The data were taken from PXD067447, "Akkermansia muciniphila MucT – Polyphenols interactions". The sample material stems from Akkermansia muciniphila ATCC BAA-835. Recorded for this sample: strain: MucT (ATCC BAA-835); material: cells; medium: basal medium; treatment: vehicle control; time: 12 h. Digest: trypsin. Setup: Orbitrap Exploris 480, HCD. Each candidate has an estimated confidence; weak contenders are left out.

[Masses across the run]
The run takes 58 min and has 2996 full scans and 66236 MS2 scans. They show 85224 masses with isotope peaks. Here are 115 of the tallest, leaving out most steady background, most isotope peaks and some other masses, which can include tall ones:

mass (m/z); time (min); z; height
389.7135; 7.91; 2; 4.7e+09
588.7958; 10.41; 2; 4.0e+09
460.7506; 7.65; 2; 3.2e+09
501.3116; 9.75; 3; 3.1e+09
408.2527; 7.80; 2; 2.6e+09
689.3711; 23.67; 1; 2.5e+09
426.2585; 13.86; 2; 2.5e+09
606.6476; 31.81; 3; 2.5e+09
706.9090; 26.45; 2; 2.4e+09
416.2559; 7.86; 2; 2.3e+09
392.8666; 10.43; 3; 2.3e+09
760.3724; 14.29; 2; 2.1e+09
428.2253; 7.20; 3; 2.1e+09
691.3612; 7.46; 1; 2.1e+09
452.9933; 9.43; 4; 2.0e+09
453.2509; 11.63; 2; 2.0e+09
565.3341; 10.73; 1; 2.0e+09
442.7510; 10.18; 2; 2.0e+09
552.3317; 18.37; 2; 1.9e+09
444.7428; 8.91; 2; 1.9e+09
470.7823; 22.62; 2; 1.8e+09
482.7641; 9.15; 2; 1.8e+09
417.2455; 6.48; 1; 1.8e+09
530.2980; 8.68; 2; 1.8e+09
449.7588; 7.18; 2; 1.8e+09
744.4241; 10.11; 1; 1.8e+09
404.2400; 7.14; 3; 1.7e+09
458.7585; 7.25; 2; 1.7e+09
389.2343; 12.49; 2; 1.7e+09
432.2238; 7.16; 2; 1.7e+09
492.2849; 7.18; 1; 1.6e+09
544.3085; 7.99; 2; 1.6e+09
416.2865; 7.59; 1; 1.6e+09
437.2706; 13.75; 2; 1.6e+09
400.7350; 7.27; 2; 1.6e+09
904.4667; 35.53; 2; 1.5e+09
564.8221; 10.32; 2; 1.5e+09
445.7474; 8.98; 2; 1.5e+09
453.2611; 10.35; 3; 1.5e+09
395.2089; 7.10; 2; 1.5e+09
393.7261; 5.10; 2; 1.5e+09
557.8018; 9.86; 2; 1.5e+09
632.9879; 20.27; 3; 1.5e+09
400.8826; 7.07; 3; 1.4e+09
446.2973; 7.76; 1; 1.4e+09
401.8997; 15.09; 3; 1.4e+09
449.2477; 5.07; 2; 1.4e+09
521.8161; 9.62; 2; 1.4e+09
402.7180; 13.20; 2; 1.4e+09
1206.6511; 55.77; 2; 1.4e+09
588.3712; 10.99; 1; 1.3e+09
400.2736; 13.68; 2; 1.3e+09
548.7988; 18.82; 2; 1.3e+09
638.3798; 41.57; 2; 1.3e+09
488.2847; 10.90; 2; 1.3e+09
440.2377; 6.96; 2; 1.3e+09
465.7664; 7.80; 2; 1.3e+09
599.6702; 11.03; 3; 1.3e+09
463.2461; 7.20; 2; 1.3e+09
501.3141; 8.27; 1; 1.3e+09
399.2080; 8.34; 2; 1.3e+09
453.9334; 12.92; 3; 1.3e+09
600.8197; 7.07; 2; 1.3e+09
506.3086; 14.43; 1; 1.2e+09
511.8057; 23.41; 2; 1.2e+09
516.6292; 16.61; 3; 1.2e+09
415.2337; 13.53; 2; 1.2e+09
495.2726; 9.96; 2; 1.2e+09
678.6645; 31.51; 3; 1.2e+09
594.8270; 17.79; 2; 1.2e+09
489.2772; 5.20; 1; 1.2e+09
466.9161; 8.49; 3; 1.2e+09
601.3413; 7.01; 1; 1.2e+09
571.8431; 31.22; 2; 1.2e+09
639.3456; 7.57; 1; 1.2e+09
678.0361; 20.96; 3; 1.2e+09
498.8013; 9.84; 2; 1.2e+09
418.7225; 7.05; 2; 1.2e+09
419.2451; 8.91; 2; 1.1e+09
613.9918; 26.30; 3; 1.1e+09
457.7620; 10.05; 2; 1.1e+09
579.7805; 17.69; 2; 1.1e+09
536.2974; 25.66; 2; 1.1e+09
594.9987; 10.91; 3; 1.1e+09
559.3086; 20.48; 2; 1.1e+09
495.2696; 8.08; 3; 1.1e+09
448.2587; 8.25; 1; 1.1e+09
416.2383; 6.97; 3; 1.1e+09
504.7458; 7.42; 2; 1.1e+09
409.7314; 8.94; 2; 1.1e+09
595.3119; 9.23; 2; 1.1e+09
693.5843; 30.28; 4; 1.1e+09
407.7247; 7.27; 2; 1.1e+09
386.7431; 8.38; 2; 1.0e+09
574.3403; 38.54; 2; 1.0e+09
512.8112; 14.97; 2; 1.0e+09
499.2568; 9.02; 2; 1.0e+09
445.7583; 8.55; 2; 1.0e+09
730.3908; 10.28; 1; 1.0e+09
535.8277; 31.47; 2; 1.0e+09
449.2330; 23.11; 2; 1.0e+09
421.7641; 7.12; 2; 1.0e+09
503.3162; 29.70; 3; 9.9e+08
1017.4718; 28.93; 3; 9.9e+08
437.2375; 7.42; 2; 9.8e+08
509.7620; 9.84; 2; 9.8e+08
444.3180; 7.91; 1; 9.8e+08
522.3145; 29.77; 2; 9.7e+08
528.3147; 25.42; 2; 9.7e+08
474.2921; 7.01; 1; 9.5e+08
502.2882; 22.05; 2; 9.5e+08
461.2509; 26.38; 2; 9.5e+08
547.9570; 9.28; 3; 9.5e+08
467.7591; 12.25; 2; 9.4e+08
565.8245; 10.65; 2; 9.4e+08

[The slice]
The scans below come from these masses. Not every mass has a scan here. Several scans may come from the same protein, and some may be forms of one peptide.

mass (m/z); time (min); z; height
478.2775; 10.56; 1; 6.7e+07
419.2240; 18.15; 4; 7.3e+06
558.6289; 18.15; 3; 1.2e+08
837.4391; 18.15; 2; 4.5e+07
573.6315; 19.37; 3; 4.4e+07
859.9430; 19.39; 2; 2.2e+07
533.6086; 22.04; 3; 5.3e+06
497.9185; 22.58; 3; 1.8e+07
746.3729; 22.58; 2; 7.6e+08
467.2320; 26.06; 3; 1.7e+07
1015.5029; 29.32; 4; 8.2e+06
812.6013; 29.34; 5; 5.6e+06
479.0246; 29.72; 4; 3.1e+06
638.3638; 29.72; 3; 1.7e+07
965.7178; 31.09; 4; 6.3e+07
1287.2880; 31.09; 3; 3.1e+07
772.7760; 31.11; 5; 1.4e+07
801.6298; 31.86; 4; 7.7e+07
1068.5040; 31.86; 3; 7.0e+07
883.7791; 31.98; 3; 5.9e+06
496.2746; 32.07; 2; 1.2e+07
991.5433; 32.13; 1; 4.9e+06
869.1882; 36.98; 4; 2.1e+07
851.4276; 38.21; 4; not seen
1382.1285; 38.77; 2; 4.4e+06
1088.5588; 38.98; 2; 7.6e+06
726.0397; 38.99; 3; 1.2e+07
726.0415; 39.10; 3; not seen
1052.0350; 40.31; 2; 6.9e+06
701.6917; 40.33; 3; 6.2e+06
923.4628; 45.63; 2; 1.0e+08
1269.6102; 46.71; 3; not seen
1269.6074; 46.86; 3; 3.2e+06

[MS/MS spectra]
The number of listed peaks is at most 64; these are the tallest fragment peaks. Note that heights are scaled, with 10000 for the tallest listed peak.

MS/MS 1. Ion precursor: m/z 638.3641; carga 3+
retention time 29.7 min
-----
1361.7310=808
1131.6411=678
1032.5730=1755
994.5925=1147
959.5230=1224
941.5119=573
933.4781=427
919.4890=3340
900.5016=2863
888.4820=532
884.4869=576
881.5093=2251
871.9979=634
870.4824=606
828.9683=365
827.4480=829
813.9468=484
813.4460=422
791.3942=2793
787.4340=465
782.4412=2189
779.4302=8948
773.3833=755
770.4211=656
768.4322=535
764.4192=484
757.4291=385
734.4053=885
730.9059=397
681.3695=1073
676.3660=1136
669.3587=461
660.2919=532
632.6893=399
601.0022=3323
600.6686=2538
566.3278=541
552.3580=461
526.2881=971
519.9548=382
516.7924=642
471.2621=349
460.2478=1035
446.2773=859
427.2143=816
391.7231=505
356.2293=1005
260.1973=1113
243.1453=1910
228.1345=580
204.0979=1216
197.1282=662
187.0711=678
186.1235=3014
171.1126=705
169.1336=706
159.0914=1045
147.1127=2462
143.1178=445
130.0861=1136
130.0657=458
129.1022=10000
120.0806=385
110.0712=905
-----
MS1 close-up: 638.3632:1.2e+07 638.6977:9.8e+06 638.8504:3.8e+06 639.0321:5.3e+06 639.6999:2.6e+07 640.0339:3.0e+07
Candidate sequences:
- IGGKPVTEVIKDTEWLK (confidence 0.99)
Source protein: Malate dehydrogenase (mdh, B2UKY5)
Peak annotations:
y1-H2O	129.10
y1-NH3	130.09
a2	143.12
y1	147.11
Imm-W	159.09
internal PV-CO	169.13
b2	171.11
internal GK	186.12
internal PV	197.13
b3	228.13
internal GGK	243.15
y2	260.20
b4	356.23
b8++	391.72
y3	446.28
y7++	460.25
y8++	516.79
internal PVTEV	526.29
y9++	566.33
y16+++	600.67
y16+++ isotope	601.00
precursor-NH3+++	632.69
y5	676.37
y11++	681.37
y12++	730.91
b14++	734.41
y13-H2O++	770.42
y6-H2O	773.38
y13++	779.43
b8	782.44
y6	791.39
b15++	827.45
b9	881.51
y16++	900.50
y7	919.49
b10	994.59
y8	1032.57
y9	1131.64
y11	1361.73

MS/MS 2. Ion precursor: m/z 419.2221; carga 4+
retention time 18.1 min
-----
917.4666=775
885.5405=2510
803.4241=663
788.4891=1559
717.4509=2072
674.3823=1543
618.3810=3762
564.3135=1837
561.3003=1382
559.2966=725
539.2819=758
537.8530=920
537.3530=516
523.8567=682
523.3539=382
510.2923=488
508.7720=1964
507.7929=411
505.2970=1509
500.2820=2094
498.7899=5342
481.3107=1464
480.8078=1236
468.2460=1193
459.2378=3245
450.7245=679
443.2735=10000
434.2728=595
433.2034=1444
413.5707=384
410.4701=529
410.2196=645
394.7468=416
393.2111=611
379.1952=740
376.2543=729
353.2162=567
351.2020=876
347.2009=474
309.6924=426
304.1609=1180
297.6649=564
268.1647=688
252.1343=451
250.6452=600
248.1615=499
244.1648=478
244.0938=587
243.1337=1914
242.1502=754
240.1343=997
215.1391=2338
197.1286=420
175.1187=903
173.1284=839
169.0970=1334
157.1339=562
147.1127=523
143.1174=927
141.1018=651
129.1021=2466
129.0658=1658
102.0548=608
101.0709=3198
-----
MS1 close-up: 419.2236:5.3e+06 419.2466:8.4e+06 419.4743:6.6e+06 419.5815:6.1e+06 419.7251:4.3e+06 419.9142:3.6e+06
Candidate sequences:
- EKIDATVNELKEER (confidence 0.99)
Source protein: Malate dehydrogenase (mdh, B2UKY5)
Peak annotations:
a1	102.05
y1	175.12
b2-H2O	240.13
y2	304.16
b3-H2O	353.22
y6-H2O++	393.21
y3	433.20
y7-NH3++	450.72
y7++	459.24
b4-H2O	468.25
y8++	508.77
b5-H2O	539.28
y9++	559.30
y4	561.30
y5	674.38
y6	803.42
y7	917.47
Likely interfering peptide: GAIEPAVLEKTK (3+, m/z 419.25): b2 129.07, y1 147.11, b3 242.15, y2 248.16, y3 376.25, y4 505.30, y5 618.38, y6 717.45, y7 788.49, y8 885.54

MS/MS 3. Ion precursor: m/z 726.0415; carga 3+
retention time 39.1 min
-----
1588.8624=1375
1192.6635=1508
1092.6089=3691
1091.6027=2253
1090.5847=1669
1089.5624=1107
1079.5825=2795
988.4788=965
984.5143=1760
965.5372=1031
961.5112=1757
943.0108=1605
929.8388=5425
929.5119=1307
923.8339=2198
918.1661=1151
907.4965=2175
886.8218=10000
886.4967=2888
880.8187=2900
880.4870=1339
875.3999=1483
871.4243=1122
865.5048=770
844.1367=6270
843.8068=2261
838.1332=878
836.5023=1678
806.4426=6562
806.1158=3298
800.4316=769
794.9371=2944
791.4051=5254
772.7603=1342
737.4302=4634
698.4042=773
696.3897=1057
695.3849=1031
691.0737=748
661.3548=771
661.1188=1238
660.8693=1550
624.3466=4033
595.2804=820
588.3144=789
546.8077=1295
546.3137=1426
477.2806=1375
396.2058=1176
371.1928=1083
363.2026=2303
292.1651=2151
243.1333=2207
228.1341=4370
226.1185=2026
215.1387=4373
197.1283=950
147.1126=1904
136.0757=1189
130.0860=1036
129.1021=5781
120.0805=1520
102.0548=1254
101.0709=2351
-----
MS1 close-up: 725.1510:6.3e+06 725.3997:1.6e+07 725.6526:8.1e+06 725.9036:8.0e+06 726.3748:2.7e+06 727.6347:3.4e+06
Candidate sequences:
- TTKDGGWEIVQGLPVDAFSR (confidence 0.90)
Source protein: Malate dehydrogenase (mdh, B2UKY5)
Peak annotations:
Imm-Q	101.07
Imm-E	102.05
Imm-F	120.08
y7++	396.21
y5	595.28
y7	791.41
b8	875.40
y9	961.51
b9	988.48
y10	1089.56

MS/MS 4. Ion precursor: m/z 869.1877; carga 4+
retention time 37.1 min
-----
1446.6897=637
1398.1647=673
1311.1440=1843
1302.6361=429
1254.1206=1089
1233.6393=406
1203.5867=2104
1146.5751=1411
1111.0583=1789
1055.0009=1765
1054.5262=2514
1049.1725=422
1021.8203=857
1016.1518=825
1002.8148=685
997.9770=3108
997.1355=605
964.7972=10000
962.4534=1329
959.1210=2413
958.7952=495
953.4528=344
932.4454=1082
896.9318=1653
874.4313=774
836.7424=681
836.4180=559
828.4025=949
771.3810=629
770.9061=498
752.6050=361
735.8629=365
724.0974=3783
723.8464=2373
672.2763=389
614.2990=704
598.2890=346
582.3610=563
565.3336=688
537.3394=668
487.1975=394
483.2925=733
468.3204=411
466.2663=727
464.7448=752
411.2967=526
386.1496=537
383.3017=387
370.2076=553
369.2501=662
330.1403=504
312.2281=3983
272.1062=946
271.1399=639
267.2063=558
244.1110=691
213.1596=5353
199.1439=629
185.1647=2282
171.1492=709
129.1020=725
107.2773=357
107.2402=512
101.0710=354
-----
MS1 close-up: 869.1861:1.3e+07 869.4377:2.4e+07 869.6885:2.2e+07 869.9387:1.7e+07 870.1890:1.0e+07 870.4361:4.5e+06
Candidate sequences:
- VLVVGNPC[Propionamide]NTNALIAMHNASGVPSDRFFAMTR (confidence 0.90)
Source protein: Malate dehydrogenase (mdh, B2UKY5)
Peak annotations:
internal VV-CO	171.15
a2	185.16
internal VV	199.14
b2	213.16
internal PC[Propionamide]-CO	244.11
internal VGN	271.14
internal PC[Propionamide]	272.11
b3	312.23
internal NTN	330.14
internal LVVG	369.25
internal VVGN	370.21
a4	383.30
internal NPC[Propionamide]	386.15
b4	411.30
y7++	464.74
b5	468.32
internal PC[Propionamide]NT	487.20
b6-NH3	565.33
b6	582.36
y16+++	598.29
y10++	614.30
internal PC[Propionamide]NTNA	672.28
y13++	735.86
y14++	771.38
y15++	828.40
y23+++	836.42
y24+++	874.43
y16++	896.93
y25+++	932.45
y17-H2O++	953.45
y17++	962.45
y26+++	964.80
y18++	997.98
y27+++	1002.81
y28+++	1021.82
y20++	1111.06
y21++	1146.58
y22++	1203.59
y23++	1254.12
y24-NH3++	1302.64
y24++	1311.14
y25++	1398.16
y26++	1446.69

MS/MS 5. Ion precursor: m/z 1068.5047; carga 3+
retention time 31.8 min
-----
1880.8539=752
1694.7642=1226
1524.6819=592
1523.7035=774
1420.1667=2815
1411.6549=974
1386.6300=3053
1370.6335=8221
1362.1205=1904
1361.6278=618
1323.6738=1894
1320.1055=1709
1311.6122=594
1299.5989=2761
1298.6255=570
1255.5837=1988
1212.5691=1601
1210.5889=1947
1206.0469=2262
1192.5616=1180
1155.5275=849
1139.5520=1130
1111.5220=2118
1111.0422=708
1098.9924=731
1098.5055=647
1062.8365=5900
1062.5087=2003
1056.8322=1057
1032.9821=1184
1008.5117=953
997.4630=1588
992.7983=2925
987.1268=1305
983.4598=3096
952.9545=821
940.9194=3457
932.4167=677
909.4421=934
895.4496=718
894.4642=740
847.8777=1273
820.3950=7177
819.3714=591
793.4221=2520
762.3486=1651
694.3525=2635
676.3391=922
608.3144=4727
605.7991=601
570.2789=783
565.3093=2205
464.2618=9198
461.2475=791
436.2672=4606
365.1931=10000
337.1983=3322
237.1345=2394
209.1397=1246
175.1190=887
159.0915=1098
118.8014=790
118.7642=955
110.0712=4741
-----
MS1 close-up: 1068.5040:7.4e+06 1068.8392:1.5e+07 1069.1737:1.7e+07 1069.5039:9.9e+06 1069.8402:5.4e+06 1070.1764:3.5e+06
Candidate sequences:
- AGVHVTEVTNMAIWGNHSSTQYPDFTNAR (confidence 0.99)
Source protein: Malate dehydrogenase (mdh, B2UKY5)
Peak annotations:
Imm-H	110.07
Imm-W	159.09
y1	175.12
internal VH-CO	209.14
internal VH	237.13
a4	337.20
b4	365.19
a5	436.27
y4	461.25
b5	464.26
b6	565.31
b11++	570.28
b12++	605.80
y5	608.31
b7-H2O	676.34
b7	694.35
y13++	762.35
b8	793.42
y14++	819.37
y7	820.40
y15++	847.88
b9	894.46
b17++	909.44
y16-NH3++	932.42
y16++	940.92
b18++	952.95
y8	983.46
y26+++	992.80
y17++	997.46
b10	1008.51
y18++	1032.98
precursor-H2O+++	1062.51
precursor-NH3+++	1062.84
y19++	1098.51
y9	1111.52
b11	1139.55
y20++	1155.53
b22++	1192.56
y21++	1206.05
b12	1210.59
y10	1212.57
y22++	1255.58
y11	1299.60
y23++	1320.11
b13	1323.67
y24-H2O++	1361.63
y24-NH3++	1362.12
y24++	1370.63
y12	1386.63
y25-NH3++	1411.65
y25++	1420.17
y13	1523.70
y15	1694.76

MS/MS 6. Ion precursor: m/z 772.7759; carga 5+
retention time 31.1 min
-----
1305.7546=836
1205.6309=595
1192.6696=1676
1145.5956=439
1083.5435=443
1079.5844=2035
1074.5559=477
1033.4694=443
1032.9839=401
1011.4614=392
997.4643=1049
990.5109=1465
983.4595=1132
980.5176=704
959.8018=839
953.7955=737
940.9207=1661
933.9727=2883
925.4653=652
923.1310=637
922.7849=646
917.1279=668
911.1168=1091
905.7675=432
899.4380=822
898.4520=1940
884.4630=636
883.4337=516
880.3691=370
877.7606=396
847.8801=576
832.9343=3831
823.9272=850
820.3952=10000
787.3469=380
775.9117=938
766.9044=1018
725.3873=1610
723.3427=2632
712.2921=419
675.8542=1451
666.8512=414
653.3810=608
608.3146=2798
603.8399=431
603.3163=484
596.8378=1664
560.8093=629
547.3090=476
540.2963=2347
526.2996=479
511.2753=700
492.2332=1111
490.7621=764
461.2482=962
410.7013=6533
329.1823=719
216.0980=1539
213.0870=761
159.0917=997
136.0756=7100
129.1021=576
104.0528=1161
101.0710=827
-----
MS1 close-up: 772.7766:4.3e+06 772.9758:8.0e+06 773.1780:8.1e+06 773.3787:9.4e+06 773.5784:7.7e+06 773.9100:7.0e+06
Against scan 5, this peptide measures about 656.35 Da heavier. Recurring here: that scan's y4, y5, y7, y8, y15++, y16++, y17++ and y18++. Moved by the same mass, divided by the ion's charge: that scan's b11++ to 898.45 (b17++ here), b12++ to 933.97 (b18++ here).
Candidate sequences:
- SQLAEKAGVHVTEVTNMAIWGNHSSTQYPDFTNAR (confidence 0.99)
Source protein: Malate dehydrogenase (mdh, B2UKY5)
Peak annotations:
Imm-Q	101.07
Imm-M	104.05
Imm-Y	136.08
Imm-W	159.09
internal PD	213.09
b2	216.10
b3	329.18
y7++	410.70
y4	461.25
y8++	492.23
b10++	511.28
b11++	560.81
y5	608.31
b13-H2O++	666.85
b13++	675.85
y6	723.34
b14++	725.39
b15-H2O++	766.90
b15++	775.91
y7	820.40
b16-H2O++	823.93
b16++	832.93
y15++	847.88
b25+++	883.43
b17++	898.45
b18-NH3++	925.47
b18++	933.97
y16++	940.92
b27+++	959.80
y8	983.46
b19++	990.51
y17++	997.46
y18++	1032.98
b20-H2O++	1074.56

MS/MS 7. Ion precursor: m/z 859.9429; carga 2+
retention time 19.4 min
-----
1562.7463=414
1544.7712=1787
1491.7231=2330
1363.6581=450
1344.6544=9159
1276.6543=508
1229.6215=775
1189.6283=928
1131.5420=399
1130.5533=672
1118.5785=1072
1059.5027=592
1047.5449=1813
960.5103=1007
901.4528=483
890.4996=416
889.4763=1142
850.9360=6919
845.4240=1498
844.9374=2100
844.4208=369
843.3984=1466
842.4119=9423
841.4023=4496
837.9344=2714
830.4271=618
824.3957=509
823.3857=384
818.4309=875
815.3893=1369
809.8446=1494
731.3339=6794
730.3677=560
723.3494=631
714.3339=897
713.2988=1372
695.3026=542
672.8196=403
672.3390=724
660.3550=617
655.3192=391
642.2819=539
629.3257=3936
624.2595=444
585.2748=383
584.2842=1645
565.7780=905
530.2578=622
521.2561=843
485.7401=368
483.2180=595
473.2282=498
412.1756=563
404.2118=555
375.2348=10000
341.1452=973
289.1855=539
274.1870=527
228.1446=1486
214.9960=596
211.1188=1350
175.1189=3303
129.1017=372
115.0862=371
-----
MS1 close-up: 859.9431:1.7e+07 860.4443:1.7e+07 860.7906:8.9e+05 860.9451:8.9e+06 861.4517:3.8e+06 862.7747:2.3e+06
Candidate sequences:
- ARGASSAASAASAAVDTVR (confidence 0.99)
Source protein: Malate dehydrogenase (mdh, B2UKY5)
Peak annotations:
y1	175.12
b2-NH3	211.12
b2	228.14
y2	274.19
y3	375.23
y4-NH3	473.23
b12-H2O++	485.74
b13-H2O++	521.26
b6	530.26
b14++	565.78
b7-NH3	584.28
b8-NH3	655.32
y6	660.36
b8	672.34
b16++	672.82
b17-H2O++	714.33
b17++	723.35
y8	818.43
b10	830.43
precursor-H2O++	850.94
y9	889.48
b11	901.45
y10	960.51
y11	1047.54
b13	1059.50
y12	1118.58
b14	1130.55
y13	1189.63
b15	1229.62
y14	1276.65
b16	1344.65
y15	1363.66
y17	1491.72
b18	1544.77

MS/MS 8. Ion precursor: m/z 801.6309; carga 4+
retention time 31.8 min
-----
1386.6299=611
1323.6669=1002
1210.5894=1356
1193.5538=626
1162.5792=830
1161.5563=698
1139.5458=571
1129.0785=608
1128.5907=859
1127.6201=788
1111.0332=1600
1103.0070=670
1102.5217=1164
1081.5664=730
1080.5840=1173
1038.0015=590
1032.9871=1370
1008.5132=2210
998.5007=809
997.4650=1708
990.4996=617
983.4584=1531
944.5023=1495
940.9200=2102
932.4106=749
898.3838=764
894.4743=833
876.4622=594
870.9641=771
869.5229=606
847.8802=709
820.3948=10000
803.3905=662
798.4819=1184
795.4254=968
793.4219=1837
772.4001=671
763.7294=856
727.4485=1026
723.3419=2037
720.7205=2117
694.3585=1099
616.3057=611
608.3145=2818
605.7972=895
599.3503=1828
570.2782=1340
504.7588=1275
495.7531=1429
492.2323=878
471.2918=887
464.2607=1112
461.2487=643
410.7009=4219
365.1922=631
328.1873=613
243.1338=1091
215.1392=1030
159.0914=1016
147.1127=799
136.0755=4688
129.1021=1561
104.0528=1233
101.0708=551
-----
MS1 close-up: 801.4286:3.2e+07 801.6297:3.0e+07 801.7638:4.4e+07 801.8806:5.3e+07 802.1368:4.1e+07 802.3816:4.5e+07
Same neutral mass as scan 5, in a different charge state and at about the same time. Recurring here: that scan's y5, y7, y8, y12, y15++, y16++, y17++ and y18++.
Candidate sequences:
- AGVHVTEVTNMAIWGNHSSTQYPDFTNAR (confidence 0.99)
Source protein: Malate dehydrogenase (mdh, B2UKY5)
Peak annotations:
a2	101.07
Imm-M	104.05
Imm-Y	136.08
Imm-W	159.09
b4	365.19
y7++	410.70
y4	461.25
b5	464.26
y8++	492.23
b10-H2O++	495.75
b10++	504.76
b11++	570.28
b12++	605.80
y5	608.31
b7	694.36
y6	723.34
b8	793.42
y7	820.39
y15++	847.88
b9-H2O	876.46
b9	894.47
y16-NH3++	932.41
y16++	940.92
y8	983.46
b10-H2O	990.50
y17++	997.47
b10	1008.51
y18++	1032.99
b20-H2O++	1038.00
b21-NH3++	1102.52
b21++	1111.03
b11	1139.55
b12-NH3	1193.55
b12	1210.59
b13	1323.67
y12	1386.63
Likely interfering peptide: IESGKFAKDWLEEAAKGAPNLK (3+, m/z 801.43): y1 147.11, b2 243.13, y4 471.29, y6 599.35, y7 727.45, y8 798.48, y9 869.52

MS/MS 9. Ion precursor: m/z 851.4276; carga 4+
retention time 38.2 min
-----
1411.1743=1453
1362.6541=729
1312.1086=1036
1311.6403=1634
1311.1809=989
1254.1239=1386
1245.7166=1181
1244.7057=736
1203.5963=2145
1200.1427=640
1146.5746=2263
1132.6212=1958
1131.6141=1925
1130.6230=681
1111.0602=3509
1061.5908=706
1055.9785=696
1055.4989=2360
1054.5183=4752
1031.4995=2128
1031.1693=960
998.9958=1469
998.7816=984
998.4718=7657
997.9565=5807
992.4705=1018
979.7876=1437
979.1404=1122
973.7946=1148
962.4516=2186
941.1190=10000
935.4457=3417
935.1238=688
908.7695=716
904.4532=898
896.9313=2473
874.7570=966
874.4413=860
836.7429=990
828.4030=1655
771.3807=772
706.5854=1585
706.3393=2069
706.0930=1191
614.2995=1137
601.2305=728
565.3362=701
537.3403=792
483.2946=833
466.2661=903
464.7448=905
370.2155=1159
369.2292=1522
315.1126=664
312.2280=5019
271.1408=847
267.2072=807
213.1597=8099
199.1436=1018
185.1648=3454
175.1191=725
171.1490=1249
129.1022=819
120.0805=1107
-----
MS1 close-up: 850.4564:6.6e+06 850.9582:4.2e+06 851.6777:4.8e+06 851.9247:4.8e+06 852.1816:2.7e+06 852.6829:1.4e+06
Against scan 4, the neutral mass is about 71.04 Da lighter. The peaks in common include that scan's y14++, y15++, y16++, y17++, y20++, y21++, y22++ and y23++. Shifted by that mass, divided by the ion's charge: scan 4's y25++ to 1362.65, y25+++ to 908.77, y26++ to 1411.17, y26+++ to 941.12, y27+++ to 979.14.
Candidate sequences:
- VLVVGNPCNTNALIAMHNASGVPSDRFFAMTR (confidence 0.99)
Source protein: Malate dehydrogenase (mdh, B2UKY5)
Peak annotations:
Imm-F	120.08
internal VV-CO	171.15
y1	175.12
a2	185.16
internal VV	199.14
b2	213.16
internal VGN	271.14
b3	312.23
internal NPC	315.11
y7++	464.74
b6-NH3	565.34
y10++	614.30
y14++	771.38
y15++	828.40
b17++	874.44
y16++	896.93
y25+++	908.77
y26+++	941.12
y17++	962.45
y27+++	979.14
y29+++	1031.17
y29+++ isotope	1031.50
y19++	1054.52
y20++	1111.06
y21++	1146.57
y22++	1203.60
y23++	1254.12
y25++	1362.65
y26++	1411.17

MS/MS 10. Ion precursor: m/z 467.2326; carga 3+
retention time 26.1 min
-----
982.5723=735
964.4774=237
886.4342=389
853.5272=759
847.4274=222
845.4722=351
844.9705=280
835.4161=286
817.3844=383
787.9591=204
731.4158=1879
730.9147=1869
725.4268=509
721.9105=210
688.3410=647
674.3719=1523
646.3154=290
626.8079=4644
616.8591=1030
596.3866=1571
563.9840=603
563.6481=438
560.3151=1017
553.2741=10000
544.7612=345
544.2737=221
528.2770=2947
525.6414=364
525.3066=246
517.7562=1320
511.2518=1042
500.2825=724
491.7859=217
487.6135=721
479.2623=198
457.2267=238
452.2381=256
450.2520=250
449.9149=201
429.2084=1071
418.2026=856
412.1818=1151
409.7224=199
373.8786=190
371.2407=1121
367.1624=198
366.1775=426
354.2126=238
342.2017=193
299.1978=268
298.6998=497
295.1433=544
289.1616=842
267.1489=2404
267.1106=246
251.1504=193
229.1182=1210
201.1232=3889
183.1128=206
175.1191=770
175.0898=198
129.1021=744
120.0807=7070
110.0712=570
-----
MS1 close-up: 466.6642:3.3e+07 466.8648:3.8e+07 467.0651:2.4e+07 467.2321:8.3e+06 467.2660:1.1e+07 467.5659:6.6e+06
Candidate sequences:
- FFAMTRLDENR (confidence 0.99)
Source protein: Malate dehydrogenase (mdh, B2UKY5)
Peak annotations:
Imm-F	120.08
y1	175.12
internal LD-CO	201.12
internal LD	229.12
a2	267.15
y2	289.16
b2	295.14
b3	366.18
y3	418.20
y7++	452.24
y8++	517.76
y9-H2O++	544.27
y9-NH3++	544.76
y9++	553.27
y10++	626.81
y5	646.32
y7-NH3	886.43
b8-H2O	964.48
Likely interfering peptide: KGENVIDILDLHEKEPKPVR (5+, m/z 466.66): y3 371.24, b4 429.21, b5 528.28, y5 596.39, y6 725.43, y7 853.53, y8 982.57

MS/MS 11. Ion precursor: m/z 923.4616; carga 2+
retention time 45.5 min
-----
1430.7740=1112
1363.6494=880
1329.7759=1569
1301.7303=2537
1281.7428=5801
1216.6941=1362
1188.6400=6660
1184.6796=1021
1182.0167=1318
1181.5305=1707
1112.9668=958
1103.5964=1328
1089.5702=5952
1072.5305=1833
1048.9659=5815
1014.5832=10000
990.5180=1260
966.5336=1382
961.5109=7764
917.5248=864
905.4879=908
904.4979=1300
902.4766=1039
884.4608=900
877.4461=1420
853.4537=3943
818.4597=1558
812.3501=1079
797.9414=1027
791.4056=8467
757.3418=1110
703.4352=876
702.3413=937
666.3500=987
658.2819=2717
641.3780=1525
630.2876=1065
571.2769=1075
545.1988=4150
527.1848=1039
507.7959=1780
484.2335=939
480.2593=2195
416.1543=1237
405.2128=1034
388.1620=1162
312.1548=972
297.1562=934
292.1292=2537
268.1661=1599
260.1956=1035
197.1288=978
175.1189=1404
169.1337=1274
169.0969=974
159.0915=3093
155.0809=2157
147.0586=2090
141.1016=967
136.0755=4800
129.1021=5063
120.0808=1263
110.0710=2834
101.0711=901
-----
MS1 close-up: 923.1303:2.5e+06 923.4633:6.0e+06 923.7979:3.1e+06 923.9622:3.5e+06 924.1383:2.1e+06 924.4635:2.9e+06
Relative to scan 3, the neutral mass is about 330.19 Da lighter. Shared peaks include scan 3's y7, y9 and y10. Moved by the same mass: scan 3's b8 to 545.20 (b5 here), b9 to 658.28 (b6 here).
Candidate sequences:
- DGGWEIVQGLPVDAFSR (confidence 0.99)
Source protein: Malate dehydrogenase (mdh, B2UKY5)
Peak annotations:
Imm-Q	101.07
Imm-F	120.08
Imm-W	159.09
y1	175.12
internal GLP	268.17
internal PVD	312.15
a4	388.16
b4	416.15
y4	480.26
b5-H2O	527.18
b5	545.20
a6	630.29
b6	658.28
b7	757.34
y7	791.41
y8	904.50
y9	961.51
y10-NH3	1072.53
y10	1089.57
y11	1188.64
y12	1301.73
y13	1430.77

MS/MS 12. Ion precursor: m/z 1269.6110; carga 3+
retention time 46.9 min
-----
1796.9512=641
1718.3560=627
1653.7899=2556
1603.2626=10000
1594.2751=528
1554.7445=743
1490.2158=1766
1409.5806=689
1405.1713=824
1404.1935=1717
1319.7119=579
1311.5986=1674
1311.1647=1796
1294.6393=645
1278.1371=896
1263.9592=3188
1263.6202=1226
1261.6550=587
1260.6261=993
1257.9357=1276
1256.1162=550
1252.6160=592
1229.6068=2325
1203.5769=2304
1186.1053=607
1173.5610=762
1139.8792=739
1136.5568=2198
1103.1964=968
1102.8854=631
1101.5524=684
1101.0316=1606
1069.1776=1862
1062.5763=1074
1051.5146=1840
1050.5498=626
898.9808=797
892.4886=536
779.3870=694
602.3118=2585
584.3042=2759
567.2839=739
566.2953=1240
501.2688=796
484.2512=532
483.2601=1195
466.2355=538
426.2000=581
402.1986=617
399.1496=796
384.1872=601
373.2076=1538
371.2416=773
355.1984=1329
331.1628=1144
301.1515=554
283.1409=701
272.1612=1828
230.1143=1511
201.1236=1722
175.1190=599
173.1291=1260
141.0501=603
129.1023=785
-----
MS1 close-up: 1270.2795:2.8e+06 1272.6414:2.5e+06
Candidate sequences:
- SLATQTPEGDWYSVAVCSDGSYGIEKGLIC[Propionamide]SFPVR (confidence 0.70)
Source protein: Malate dehydrogenase (mdh, B2UKY5), if the peptide is right
Peak annotations:
a2	173.13
y1	175.12
b2	201.12
internal TQ	230.11
b3	272.16
internal ATQ-H2O	283.14
internal ATQ	301.15
internal TQT	331.16
b4-H2O	355.20
y3	371.24
b4	373.21
internal PEGD	399.15
internal ATQT	402.20
b5-H2O	483.26
b5	501.27
b6-H2O	584.30
b6	602.31
y6	779.39
y7	892.49
y16++	898.98
y19++	1051.51
y9	1062.58
y20++	1101.03
y21++	1136.56
y22++	1186.11
y23++	1229.61
precursor-H2O+++	1263.62
precursor-H2O+++ isotope	1263.96
y24++	1311.16
y11	1319.71
y25++	1404.19
y27++	1490.22
y28++	1554.74
y29-H2O++	1594.28
y29++	1603.26
y30++	1653.79
y16	1796.95

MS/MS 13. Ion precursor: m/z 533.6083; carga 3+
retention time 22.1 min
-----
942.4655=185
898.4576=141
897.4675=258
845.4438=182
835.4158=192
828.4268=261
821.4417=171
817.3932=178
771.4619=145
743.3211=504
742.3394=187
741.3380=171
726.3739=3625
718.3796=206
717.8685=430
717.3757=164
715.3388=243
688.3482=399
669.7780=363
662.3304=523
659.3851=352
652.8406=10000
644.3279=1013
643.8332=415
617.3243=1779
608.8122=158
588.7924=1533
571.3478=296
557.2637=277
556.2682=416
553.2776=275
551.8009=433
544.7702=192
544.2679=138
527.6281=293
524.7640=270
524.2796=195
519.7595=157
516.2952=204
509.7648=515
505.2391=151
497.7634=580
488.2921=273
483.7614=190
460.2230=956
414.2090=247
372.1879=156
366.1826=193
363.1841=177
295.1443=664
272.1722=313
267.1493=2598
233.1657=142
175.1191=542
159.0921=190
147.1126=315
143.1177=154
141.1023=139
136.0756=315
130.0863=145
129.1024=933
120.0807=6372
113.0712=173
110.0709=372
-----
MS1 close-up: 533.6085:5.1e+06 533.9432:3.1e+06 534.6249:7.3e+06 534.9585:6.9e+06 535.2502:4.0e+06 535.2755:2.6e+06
Against scan 10, the neutral mass is about 199.13 Da heavier. Recurring here: scan 10's b2 and b3. Moved by the same mass, divided by the ion's charge: that scan's y2 to 488.29 (y4 here), y5 to 845.44 (y7 here), y7++ to 551.80 (y9++ here), y9++ to 652.84 (y11++ here), y10++ to 726.37 (y12++ here).
Candidate sequences:
- FFAMTRLDENRAK (confidence 0.99)
Source protein: Malate dehydrogenase (mdh, B2UKY5)
Peak annotations:
Imm-F	120.08
y1-H2O	129.10
y1-NH3	130.09
y1	147.11
a2	267.15
b2	295.14
b3	366.18
y4	488.29
y9++	551.80
b9++	556.27
y10-NH3++	608.81
y11-H2O++	643.83
y11-NH3++	644.33
y11++	652.84
y6-NH3	715.34
y12-H2O++	717.38
y12-NH3++	717.87
y12++	726.37
y7-NH3	828.43
y7	845.44

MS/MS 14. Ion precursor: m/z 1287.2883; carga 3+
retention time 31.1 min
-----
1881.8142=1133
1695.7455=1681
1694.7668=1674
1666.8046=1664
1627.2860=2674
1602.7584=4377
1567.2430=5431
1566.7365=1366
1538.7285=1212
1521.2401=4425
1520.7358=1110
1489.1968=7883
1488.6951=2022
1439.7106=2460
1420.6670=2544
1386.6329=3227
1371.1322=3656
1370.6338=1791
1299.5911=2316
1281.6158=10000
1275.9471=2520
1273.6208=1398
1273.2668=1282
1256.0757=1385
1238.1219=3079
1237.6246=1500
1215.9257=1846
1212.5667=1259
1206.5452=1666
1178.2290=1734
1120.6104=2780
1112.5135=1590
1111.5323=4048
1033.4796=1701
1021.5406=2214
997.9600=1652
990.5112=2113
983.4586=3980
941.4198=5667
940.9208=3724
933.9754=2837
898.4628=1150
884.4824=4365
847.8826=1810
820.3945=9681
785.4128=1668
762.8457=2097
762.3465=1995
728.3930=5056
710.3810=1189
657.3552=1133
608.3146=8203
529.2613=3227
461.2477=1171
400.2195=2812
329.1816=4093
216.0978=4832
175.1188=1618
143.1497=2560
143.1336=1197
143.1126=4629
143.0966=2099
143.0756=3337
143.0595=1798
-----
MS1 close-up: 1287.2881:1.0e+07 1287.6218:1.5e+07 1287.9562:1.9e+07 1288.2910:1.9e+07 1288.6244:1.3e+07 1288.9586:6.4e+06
The same neutral mass as scan 6, at another charge and at about the same time. The peaks in common include scan 6's b18++, b19++, y4, y5, y7, y8, y15++ and y16++.
Candidate sequences:
- SQLAEKAGVHVTEVTNMAIWGNHSSTQYPDFTNAR (confidence 0.99)
Source protein: Malate dehydrogenase (mdh, B2UKY5)
Peak annotations:
y1	175.12
b2	216.10
b3	329.18
b4	400.22
y4	461.25
b5	529.26
y5	608.31
b6	657.36
b7-H2O	710.38
b7	728.39
y13++	762.35
y13++ isotope	762.85
b8	785.41
y7	820.39
y15++	847.88
b9	884.48
b17++	898.46
b18++	933.98
y16++	940.92
y16++ isotope	941.42
y8	983.46
b19++	990.51
b10	1021.54
b11	1120.61
y10	1212.57
b23++	1237.62
b23++ isotope	1238.12
precursor-NH3+++	1281.62
y11	1299.59
y24++	1370.63
y24++ isotope	1371.13
y12	1386.63
y26++	1488.70
b28++	1520.74
y28++	1566.74
y15	1694.77

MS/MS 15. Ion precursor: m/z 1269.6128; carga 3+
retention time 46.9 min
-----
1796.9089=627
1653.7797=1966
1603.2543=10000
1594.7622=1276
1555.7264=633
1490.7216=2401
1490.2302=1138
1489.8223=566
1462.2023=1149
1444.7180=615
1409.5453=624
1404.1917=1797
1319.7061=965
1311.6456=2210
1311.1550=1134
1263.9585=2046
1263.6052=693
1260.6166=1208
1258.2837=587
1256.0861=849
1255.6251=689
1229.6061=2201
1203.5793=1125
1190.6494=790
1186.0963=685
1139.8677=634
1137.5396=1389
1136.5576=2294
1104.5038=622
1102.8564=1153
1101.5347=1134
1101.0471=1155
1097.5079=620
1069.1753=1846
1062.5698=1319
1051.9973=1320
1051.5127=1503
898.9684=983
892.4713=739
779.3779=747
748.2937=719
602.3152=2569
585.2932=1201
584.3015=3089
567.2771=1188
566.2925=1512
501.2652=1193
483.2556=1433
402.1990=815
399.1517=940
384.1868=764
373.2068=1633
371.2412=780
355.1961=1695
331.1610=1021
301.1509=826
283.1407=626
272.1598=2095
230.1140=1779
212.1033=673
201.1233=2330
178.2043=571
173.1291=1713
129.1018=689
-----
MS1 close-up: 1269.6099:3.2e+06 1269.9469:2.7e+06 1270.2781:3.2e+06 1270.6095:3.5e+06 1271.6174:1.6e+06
Candidate sequences:
- SLATQTPEGDWYSVAVCSDGSYGIEKGLIC[Propionamide]SFPVR (confidence 0.70)
Source protein: Malate dehydrogenase (mdh, B2UKY5), if the peptide is right
Peak annotations:
a2	173.13
b2	201.12
internal TQ-H2O	212.10
internal TQ	230.11
b3	272.16
internal ATQ-H2O	283.14
internal ATQ	301.15
internal TQT	331.16
b4-H2O	355.20
y3	371.24
b4	373.21
internal PEGD	399.15
internal ATQT	402.20
b5-H2O	483.26
b5	501.27
b6-H2O	584.30
b6-NH3	585.29
b6	602.32
internal PEGDWY	748.29
y6	779.38
y7	892.47
y16++	898.97
y19++	1051.51
y9	1062.57
y20++	1101.05
y21++	1136.56
y22++	1186.10
y10	1190.65
y23++	1229.61
precursor-H2O+++	1263.61
y24++	1311.16
y24++ isotope	1311.65
y11	1319.71
y25++	1404.19
y13	1489.82
y27++	1490.23
y27++ isotope	1490.72
y29-NH3++	1594.76
y29++	1603.25
y30++	1653.78
y16	1796.91

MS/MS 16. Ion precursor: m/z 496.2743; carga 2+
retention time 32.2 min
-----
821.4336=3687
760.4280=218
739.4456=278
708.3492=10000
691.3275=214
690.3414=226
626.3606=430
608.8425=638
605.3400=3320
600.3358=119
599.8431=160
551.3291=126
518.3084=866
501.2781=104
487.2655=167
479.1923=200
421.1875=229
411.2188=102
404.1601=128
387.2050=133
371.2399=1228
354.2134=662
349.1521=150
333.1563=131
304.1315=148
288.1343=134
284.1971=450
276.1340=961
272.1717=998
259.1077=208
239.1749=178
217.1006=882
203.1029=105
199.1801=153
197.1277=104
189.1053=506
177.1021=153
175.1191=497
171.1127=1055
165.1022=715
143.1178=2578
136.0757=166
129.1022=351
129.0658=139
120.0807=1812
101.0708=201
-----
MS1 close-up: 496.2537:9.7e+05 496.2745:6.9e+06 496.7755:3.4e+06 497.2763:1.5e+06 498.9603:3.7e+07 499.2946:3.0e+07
Candidate sequences:
- GLICSFPVR (confidence 0.99)
Source protein: Malate dehydrogenase (mdh, B2UKY5)
Peak annotations:
Imm-F	120.08
a2	143.12
b2	171.11
y1	175.12
internal IC-CO	189.11
internal PV	197.13
internal IC	217.10
b3	284.20
internal ICS	304.13
y3-NH3	354.21
y3	371.24
b4	387.21
y7++	411.22
precursor-H2O++	487.27
y4-NH3	501.28
y4	518.31
y5	605.34
y6-H2O	690.34
y6-NH3	691.33
y6	708.35
y7	821.43

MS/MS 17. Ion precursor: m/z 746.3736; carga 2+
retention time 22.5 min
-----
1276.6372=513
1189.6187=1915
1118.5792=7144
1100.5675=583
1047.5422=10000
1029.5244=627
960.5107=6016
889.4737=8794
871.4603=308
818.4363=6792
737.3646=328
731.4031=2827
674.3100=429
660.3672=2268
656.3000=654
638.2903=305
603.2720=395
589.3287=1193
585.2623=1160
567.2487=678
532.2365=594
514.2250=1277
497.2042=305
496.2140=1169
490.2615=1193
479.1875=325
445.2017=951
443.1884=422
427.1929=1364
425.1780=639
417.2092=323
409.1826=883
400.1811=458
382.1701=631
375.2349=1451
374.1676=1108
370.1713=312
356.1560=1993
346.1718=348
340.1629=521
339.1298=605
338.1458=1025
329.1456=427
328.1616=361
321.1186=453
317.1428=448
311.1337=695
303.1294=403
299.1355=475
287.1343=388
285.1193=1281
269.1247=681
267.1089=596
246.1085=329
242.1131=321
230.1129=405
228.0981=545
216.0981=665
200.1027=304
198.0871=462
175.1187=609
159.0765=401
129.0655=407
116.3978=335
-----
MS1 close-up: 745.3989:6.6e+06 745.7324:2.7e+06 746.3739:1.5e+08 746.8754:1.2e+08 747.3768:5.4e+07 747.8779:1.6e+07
Against scan 7, this peptide measures about 227.14 Da lighter. Shared peaks include that scan's y6, y8, y9, y10, y11, y12, y13 and y14. Moved by the same mass: that scan's b8 to 445.20 (b6 here), b11 to 674.31 (b9 here).
Candidate sequences:
- GASSAASAASAAVDTVR (confidence 0.99)
Source protein: Malate dehydrogenase (mdh, B2UKY5)
Peak annotations:
b2	129.07
internal AS	159.08
y1	175.12
b3-H2O	198.09
b3	216.10
internal ASS-H2O	228.10
internal SAA	230.11
internal ASS	246.11
b4-H2O	285.12
b4	303.13
internal ASSA	317.14
a5	346.17
b5-H2O	356.16
b5	374.17
y3	375.23
a6	417.21
b6-H2O	427.19
b6	445.20
y4	490.26
b7-H2O	514.23
b7	532.24
b8-H2O	585.26
y5	589.33
b8	603.27
b9-H2O	656.30
y6	660.37
b9	674.31
y7	731.40
precursor-H2O++	737.36
y8	818.44
y9-H2O	871.46
y9	889.47
y10	960.51
y11-H2O	1029.52
y11	1047.54
y12-H2O	1100.57
y12	1118.58
y13	1189.62
y14	1276.64

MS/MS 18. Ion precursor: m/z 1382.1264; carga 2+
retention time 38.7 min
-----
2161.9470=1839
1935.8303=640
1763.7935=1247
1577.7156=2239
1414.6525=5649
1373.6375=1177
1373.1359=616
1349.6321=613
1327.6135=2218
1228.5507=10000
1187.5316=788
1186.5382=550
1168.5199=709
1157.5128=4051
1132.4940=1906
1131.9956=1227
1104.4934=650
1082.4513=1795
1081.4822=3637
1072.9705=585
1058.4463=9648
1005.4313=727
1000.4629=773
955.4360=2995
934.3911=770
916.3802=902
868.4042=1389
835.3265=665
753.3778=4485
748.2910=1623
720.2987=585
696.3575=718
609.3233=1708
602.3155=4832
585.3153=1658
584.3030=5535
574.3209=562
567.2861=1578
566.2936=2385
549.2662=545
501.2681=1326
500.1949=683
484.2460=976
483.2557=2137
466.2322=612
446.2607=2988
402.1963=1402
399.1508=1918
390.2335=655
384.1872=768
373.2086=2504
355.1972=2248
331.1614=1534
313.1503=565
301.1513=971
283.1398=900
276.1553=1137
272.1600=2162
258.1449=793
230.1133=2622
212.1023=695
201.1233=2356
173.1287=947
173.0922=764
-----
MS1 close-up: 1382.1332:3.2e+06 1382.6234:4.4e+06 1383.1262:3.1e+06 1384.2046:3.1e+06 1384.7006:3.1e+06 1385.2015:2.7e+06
Candidate sequences:
- SLATQTPEGDWYSVAVCSDGSYGIEK (confidence 0.99)
Source protein: Malate dehydrogenase (mdh, B2UKY5)
Peak annotations:
internal AT	173.09
a2	173.13
b2	201.12
internal TQ-H2O	212.10
internal TQ	230.11
y2-H2O	258.14
b3	272.16
y2	276.16
internal ATQ-H2O	283.14
internal ATQ	301.15
internal TQT-H2O	313.15
internal TQT	331.16
b4-H2O	355.20
b4	373.21
internal PEGD	399.15
internal ATQT	402.20
y4	446.26
b5-H2O	483.26
b5	501.27
a6	574.32
b6-H2O	584.30
b6	602.32
y5	609.32
y6	696.36
internal PEGDWY	748.29
y7	753.38
y8	868.40
y9	955.44
b10	1000.46
y10	1058.45
y20++	1081.48
y21++	1132.00
y21++ isotope	1132.49
y11	1157.51
b11-H2O	1168.52
b11	1186.54
b11 isotope	1187.53
y12	1228.55
y13	1327.61
y14	1414.65
y15	1577.72
y16	1763.79
y18	1935.83
y20	2161.95

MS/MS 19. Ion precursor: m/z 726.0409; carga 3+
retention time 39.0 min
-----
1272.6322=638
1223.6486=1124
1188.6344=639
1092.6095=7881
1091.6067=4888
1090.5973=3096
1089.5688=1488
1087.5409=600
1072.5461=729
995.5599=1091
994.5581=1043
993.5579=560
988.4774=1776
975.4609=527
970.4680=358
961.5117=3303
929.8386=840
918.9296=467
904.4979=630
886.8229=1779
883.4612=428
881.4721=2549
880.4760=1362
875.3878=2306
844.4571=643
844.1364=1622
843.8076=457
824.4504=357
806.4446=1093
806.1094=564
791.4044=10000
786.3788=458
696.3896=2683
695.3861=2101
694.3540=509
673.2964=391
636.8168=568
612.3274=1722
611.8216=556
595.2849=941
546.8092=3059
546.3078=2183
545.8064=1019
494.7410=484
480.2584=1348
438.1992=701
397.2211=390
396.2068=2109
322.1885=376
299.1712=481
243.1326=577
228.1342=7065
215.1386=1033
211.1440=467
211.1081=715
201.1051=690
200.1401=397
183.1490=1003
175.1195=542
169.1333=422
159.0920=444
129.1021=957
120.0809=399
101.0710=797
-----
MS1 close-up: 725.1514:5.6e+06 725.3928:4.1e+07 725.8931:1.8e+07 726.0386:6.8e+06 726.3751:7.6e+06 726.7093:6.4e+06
The same precursor as scan 3 and at about the same time. Shared peaks include that scan's b8, b9, y5, y7, y7++, y9 and y10.
Candidate sequences:
- TTKDGGWEIVQGLPVDAFSR (confidence 0.99)
Source protein: Malate dehydrogenase (mdh, B2UKY5)
Peak annotations:
Imm-Q	101.07
Imm-F	120.08
Imm-W	159.09
y1	175.12
internal QGL	299.17
y7++	396.21
b8++	438.20
y4	480.26
b9++	494.74
y5	595.28
b12++	636.82
y6	694.35
y7	791.40
b8	875.39
y8	904.50
y9	961.51
b9-H2O	970.47
b9	988.48
y10-NH3	1072.55
b10	1087.54
y10	1089.57
y11	1188.63
b12	1272.63

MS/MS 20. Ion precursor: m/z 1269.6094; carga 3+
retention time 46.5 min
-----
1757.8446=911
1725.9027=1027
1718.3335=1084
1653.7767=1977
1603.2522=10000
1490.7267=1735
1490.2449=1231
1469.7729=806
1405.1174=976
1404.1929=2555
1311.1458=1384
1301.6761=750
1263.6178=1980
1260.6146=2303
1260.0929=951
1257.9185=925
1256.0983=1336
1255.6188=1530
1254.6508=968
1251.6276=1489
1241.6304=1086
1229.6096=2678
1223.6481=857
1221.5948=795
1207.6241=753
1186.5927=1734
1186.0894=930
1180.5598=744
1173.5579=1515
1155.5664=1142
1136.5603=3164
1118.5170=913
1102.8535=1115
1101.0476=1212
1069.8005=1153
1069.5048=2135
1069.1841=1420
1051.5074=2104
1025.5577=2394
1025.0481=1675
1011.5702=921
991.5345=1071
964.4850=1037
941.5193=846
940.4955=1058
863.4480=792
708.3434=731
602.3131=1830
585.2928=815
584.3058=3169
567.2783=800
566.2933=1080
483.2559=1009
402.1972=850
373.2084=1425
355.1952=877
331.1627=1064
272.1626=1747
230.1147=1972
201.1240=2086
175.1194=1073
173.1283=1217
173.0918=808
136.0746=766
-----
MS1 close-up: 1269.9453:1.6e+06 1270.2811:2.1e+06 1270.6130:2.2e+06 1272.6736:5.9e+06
Against scan 18, the neutral mass is about 1043.57 Da heavier. The peaks in common include that scan's b2, b3, b4 and b6. Shifted by that mass, divided by the ion's charge: scan 18's y20++ to 1603.25 (y29++ here), y21++ to 1653.78 (y30++ here).
Candidate sequences:
- SLATQTPEGDWYSVAVC[Propionamide]SDGSYGIEKGLICSFPVR (confidence 0.90)
Source protein: Malate dehydrogenase (mdh, B2UKY5)
Peak annotations:
Imm-Y	136.07
internal AT	173.09
a2	173.13
y1	175.12
b2	201.12
internal TQ	230.11
b3	272.16
internal TQT	331.16
b4-H2O	355.20
b4	373.21
internal ATQT	402.20
b5-H2O	483.26
b6-H2O	584.31
b6-NH3	585.29
b6	602.31
y6	708.34
y16++	863.45
y18++	964.49
y9	991.53
y19++	1051.51
y20++	1101.05
y21++	1136.56
y22++	1186.09
y22++ isotope	1186.59
y23++	1229.61
y24++	1311.15
y25++	1404.19
y29++	1603.25
y30++	1653.78
y16	1725.90

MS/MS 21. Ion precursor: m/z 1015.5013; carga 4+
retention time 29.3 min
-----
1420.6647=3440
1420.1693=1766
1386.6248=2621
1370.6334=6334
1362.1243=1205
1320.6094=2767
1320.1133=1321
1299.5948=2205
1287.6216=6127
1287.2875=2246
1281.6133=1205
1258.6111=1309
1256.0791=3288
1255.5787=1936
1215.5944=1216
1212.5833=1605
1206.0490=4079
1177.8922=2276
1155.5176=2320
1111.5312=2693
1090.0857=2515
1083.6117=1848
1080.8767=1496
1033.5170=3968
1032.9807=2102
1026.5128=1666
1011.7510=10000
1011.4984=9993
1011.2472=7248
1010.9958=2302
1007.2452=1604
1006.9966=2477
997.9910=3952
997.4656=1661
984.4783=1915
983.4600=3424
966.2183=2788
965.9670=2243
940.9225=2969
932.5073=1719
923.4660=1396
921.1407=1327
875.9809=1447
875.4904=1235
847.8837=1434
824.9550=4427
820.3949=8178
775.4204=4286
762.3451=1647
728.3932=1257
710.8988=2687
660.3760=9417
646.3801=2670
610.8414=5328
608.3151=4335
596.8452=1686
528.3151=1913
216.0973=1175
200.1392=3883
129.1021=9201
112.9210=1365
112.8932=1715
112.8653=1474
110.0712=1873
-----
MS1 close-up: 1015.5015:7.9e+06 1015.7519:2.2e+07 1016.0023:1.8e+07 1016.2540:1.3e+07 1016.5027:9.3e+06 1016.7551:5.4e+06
Against scan 6, this peptide measures about 199.13 Da heavier. Shared peaks include that scan's y5, y7, y8, y15++, y16++, y17++ and y18++. Moved by the same mass, divided by the ion's charge: scan 6's b3 to 528.32 (b5 here), b10++ to 610.84 (b12++ here), b11++ to 660.38 (b13++ here), b13++ to 775.42 (b15++ here), b14++ to 824.96 (b16++ here).
Candidate sequences:
- AKSQLAEKAGVHVTEVTNMAIWGNHSSTQYPDFTNAR (confidence 0.99)
Source protein: Malate dehydrogenase (mdh, B2UKY5)
Peak annotations:
Imm-H	110.07
b2	200.14
internal SQ	216.10
b5	528.32
y5	608.32
b12++	610.84
b13++	660.38
b14++	710.90
b7	728.39
y13++	762.35
b15++	775.42
y7	820.39
b16++	824.96
y15++	847.88
b17++	875.49
b18++	932.51
y16++	940.92
y8	983.46
y17++	997.47
precursor-H2O++++	1011.00
precursor-NH3++++	1011.25
precursor-NH3++++ isotope	1011.50
precursor-NH3++++ 2nd isotope	1011.75
y18++	1032.98
b11	1083.61
b21++	1090.09
y9	1111.53
y20++	1155.52
y32+++	1177.89
y21++	1206.05
y10	1212.58
y33+++	1215.59
y22++	1255.58
y22++ isotope	1256.08
y35+++	1287.29
y35+++ isotope	1287.62
y11	1299.59
y23++	1320.11
y23++ isotope	1320.61
y24-NH3++	1362.12
y24++	1370.63
y12	1386.62
y25++	1420.17
y25++ isotope	1420.66

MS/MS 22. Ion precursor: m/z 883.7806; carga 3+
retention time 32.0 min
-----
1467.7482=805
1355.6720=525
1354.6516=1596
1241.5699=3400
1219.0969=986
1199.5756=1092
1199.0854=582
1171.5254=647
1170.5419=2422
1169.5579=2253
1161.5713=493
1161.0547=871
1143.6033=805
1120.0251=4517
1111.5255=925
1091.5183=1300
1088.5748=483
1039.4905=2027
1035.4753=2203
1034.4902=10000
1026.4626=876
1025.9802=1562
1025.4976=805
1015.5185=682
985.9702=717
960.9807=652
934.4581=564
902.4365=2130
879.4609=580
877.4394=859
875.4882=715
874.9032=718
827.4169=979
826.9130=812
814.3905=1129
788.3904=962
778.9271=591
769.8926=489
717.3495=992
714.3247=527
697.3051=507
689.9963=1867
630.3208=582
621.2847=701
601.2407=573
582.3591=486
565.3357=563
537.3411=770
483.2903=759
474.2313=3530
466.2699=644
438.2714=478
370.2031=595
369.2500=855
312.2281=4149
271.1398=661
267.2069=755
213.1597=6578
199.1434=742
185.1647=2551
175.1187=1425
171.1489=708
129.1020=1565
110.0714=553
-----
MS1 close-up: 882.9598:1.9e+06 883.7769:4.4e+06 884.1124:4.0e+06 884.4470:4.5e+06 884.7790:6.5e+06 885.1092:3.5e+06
Relative to scan 9, this peptide measures about 753.36 Da lighter. Recurring here: that scan's b2, b3 and y1. Moved by the same mass, divided by the ion's charge: scan 9's y21++ to 769.89 (y15++ here), y22++ to 826.91 (y16++ here), y23++ to 877.44 (y17++ here), y25++ to 985.97 (y19++ here), y26++ to 1034.49 (y20++ here).
Candidate sequences:
- VLVVGNPCNTNALIAMHNASGVPSDR (confidence 0.99)
Source protein: Malate dehydrogenase (mdh, B2UKY5)
Peak annotations:
Imm-H	110.07
internal VV-CO	171.15
y1	175.12
a2	185.16
internal VV	199.14
b2	213.16
internal VGN	271.14
b3	312.23
internal LVVG	369.25
y4	474.23
b6-NH3	565.34
b6	582.36
internal PCNTNA	601.24
y12++	621.28
y6	630.32
y7	717.35
y15++	769.89
y8	788.39
y16++	826.91
y16++ isotope	827.42
y17++	877.44
y9	902.44
y18++	934.46
y19++	985.97
y20-H2O++	1025.50
y20-NH3++	1025.98
y20++	1034.49
y10	1039.49
y21++	1091.52
y22++	1120.03
y23-NH3++	1161.05
y23++	1169.56
y11	1170.54
y24++	1219.10
y12	1241.57
y13	1354.65
y14	1467.75

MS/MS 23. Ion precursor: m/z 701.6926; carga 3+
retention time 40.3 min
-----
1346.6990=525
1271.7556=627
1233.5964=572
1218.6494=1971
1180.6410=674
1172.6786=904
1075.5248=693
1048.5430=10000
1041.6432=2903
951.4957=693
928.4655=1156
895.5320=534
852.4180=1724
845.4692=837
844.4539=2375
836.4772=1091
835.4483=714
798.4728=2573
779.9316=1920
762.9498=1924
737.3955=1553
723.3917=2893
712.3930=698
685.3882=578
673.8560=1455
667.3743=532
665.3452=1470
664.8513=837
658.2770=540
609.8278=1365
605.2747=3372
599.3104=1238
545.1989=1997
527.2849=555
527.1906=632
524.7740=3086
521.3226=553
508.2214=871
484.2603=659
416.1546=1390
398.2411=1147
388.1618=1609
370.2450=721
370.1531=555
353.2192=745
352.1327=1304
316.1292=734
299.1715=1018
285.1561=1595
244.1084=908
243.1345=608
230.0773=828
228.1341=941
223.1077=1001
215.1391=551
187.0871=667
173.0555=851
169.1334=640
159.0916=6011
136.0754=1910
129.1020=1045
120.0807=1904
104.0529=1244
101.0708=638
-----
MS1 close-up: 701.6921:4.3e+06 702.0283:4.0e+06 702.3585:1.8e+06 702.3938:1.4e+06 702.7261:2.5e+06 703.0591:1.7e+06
Against scan 11, the neutral mass is about 257.15 Da heavier. Recurring here: that scan's b4, b5 and b6. Moved by the same mass: scan 11's y4 to 737.40 (y6 here), y7 to 1048.54 (y9 here), y9 to 1218.65 (y11 here), y10 to 1346.70 (y12 here).
Candidate sequences:
- DGGWEIVQGLPVDAFSREK (confidence 0.99)
Source protein: Malate dehydrogenase (mdh, B2UKY5)
Peak annotations:
Imm-Q	101.07
Imm-F	120.08
y1-H2O	129.10
Imm-W	159.09
b2	173.06
internal EI-CO	215.14
internal VQ	228.13
b3	230.08
internal EI	243.13
internal GW	244.11
internal VQG	285.16
internal QGL	299.17
internal WE	316.13
a4	388.16
internal IVQG	398.24
b4	416.15
y9++	524.77
b5-H2O	527.19
b5	545.20
y11++	609.83
b6	658.28
y12-H2O++	664.85
y12-NH3++	665.35
y12++	673.86
y13++	723.39
y6	737.40
y14++	779.93
y15-H2O++	835.45
y15++	844.45
y7	852.42
y8	951.50
y9	1048.54
y11	1218.65
y12	1346.70
Likely interfering peptide: KLTGGLDLPPGMGF (2+, m/z 701.88): y2 223.11, y5 508.22, y6 605.27, b7 685.39, b8 798.47, b12 1180.64

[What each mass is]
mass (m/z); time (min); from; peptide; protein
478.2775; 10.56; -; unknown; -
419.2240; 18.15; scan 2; EKIDATVNELKEER; mdh
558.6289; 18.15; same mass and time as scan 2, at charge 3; EKIDATVNELKEER; mdh
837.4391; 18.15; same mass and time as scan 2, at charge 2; EKIDATVNELKEER; mdh
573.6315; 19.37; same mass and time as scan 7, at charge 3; ARGASSAASAASAAVDTVR; mdh
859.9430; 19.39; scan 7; ARGASSAASAASAAVDTVR; mdh
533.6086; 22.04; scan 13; FFAMTRLDENRAK; mdh
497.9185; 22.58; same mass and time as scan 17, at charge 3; GASSAASAASAAVDTVR; mdh
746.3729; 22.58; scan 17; GASSAASAASAAVDTVR; mdh
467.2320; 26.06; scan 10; FFAMTRLDENR; mdh
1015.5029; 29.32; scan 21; AKSQLAEKAGVHVTEVTNMAIWGNHSSTQYPDFTNAR; mdh
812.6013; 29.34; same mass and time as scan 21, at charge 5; AKSQLAEKAGVHVTEVTNMAIWGNHSSTQYPDFTNAR; mdh
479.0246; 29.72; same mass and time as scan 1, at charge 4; IGGKPVTEVIKDTEWLK; mdh
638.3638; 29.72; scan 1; IGGKPVTEVIKDTEWLK; mdh
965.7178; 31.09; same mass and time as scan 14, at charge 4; SQLAEKAGVHVTEVTNMAIWGNHSSTQYPDFTNAR; mdh
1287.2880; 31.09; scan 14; SQLAEKAGVHVTEVTNMAIWGNHSSTQYPDFTNAR; mdh
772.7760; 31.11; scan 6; SQLAEKAGVHVTEVTNMAIWGNHSSTQYPDFTNAR; mdh
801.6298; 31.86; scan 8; AGVHVTEVTNMAIWGNHSSTQYPDFTNAR; mdh
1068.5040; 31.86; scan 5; AGVHVTEVTNMAIWGNHSSTQYPDFTNAR; mdh
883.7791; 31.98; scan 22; VLVVGNPCNTNALIAMHNASGVPSDR; mdh
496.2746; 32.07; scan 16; GLICSFPVR; mdh
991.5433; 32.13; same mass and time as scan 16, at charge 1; GLICSFPVR; mdh
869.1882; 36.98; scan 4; VLVVGNPC[Propionamide]NTNALIAMHNASGVPSDRFFAMTR; mdh
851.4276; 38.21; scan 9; VLVVGNPCNTNALIAMHNASGVPSDRFFAMTR; mdh
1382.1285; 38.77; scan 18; SLATQTPEGDWYSVAVCSDGSYGIEK; mdh
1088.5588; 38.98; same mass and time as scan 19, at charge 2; TTKDGGWEIVQGLPVDAFSR; mdh
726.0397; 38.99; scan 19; TTKDGGWEIVQGLPVDAFSR; mdh
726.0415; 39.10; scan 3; TTKDGGWEIVQGLPVDAFSR; mdh
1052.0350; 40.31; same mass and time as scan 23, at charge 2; DGGWEIVQGLPVDAFSREK; mdh
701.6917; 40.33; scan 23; DGGWEIVQGLPVDAFSREK; mdh
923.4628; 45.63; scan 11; DGGWEIVQGLPVDAFSR; mdh
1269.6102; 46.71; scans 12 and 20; SLATQTPEGDWYSVAVC[Propionamide]SDGSYGIEKGLICSFPVR; mdh
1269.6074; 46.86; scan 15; SLATQTPEGDWYSVAVCSDGSYGIEKGLIC[Propionamide]SFPVR (uncertain); mdh, if the peptide is right

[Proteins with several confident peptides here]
- Scans 1, 2, 3, 4, 5, 6, 7, 8, 9, 10, 11, 13, 14, 16, 17, 18, 19, 20, 21, 22 and 23: 17 peptides of Malate dehydrogenase (mdh, B2UKY5). These scans cover residues 126-216 and 233-320 of its 329 residues. Scans 12 and 15 may belong here too.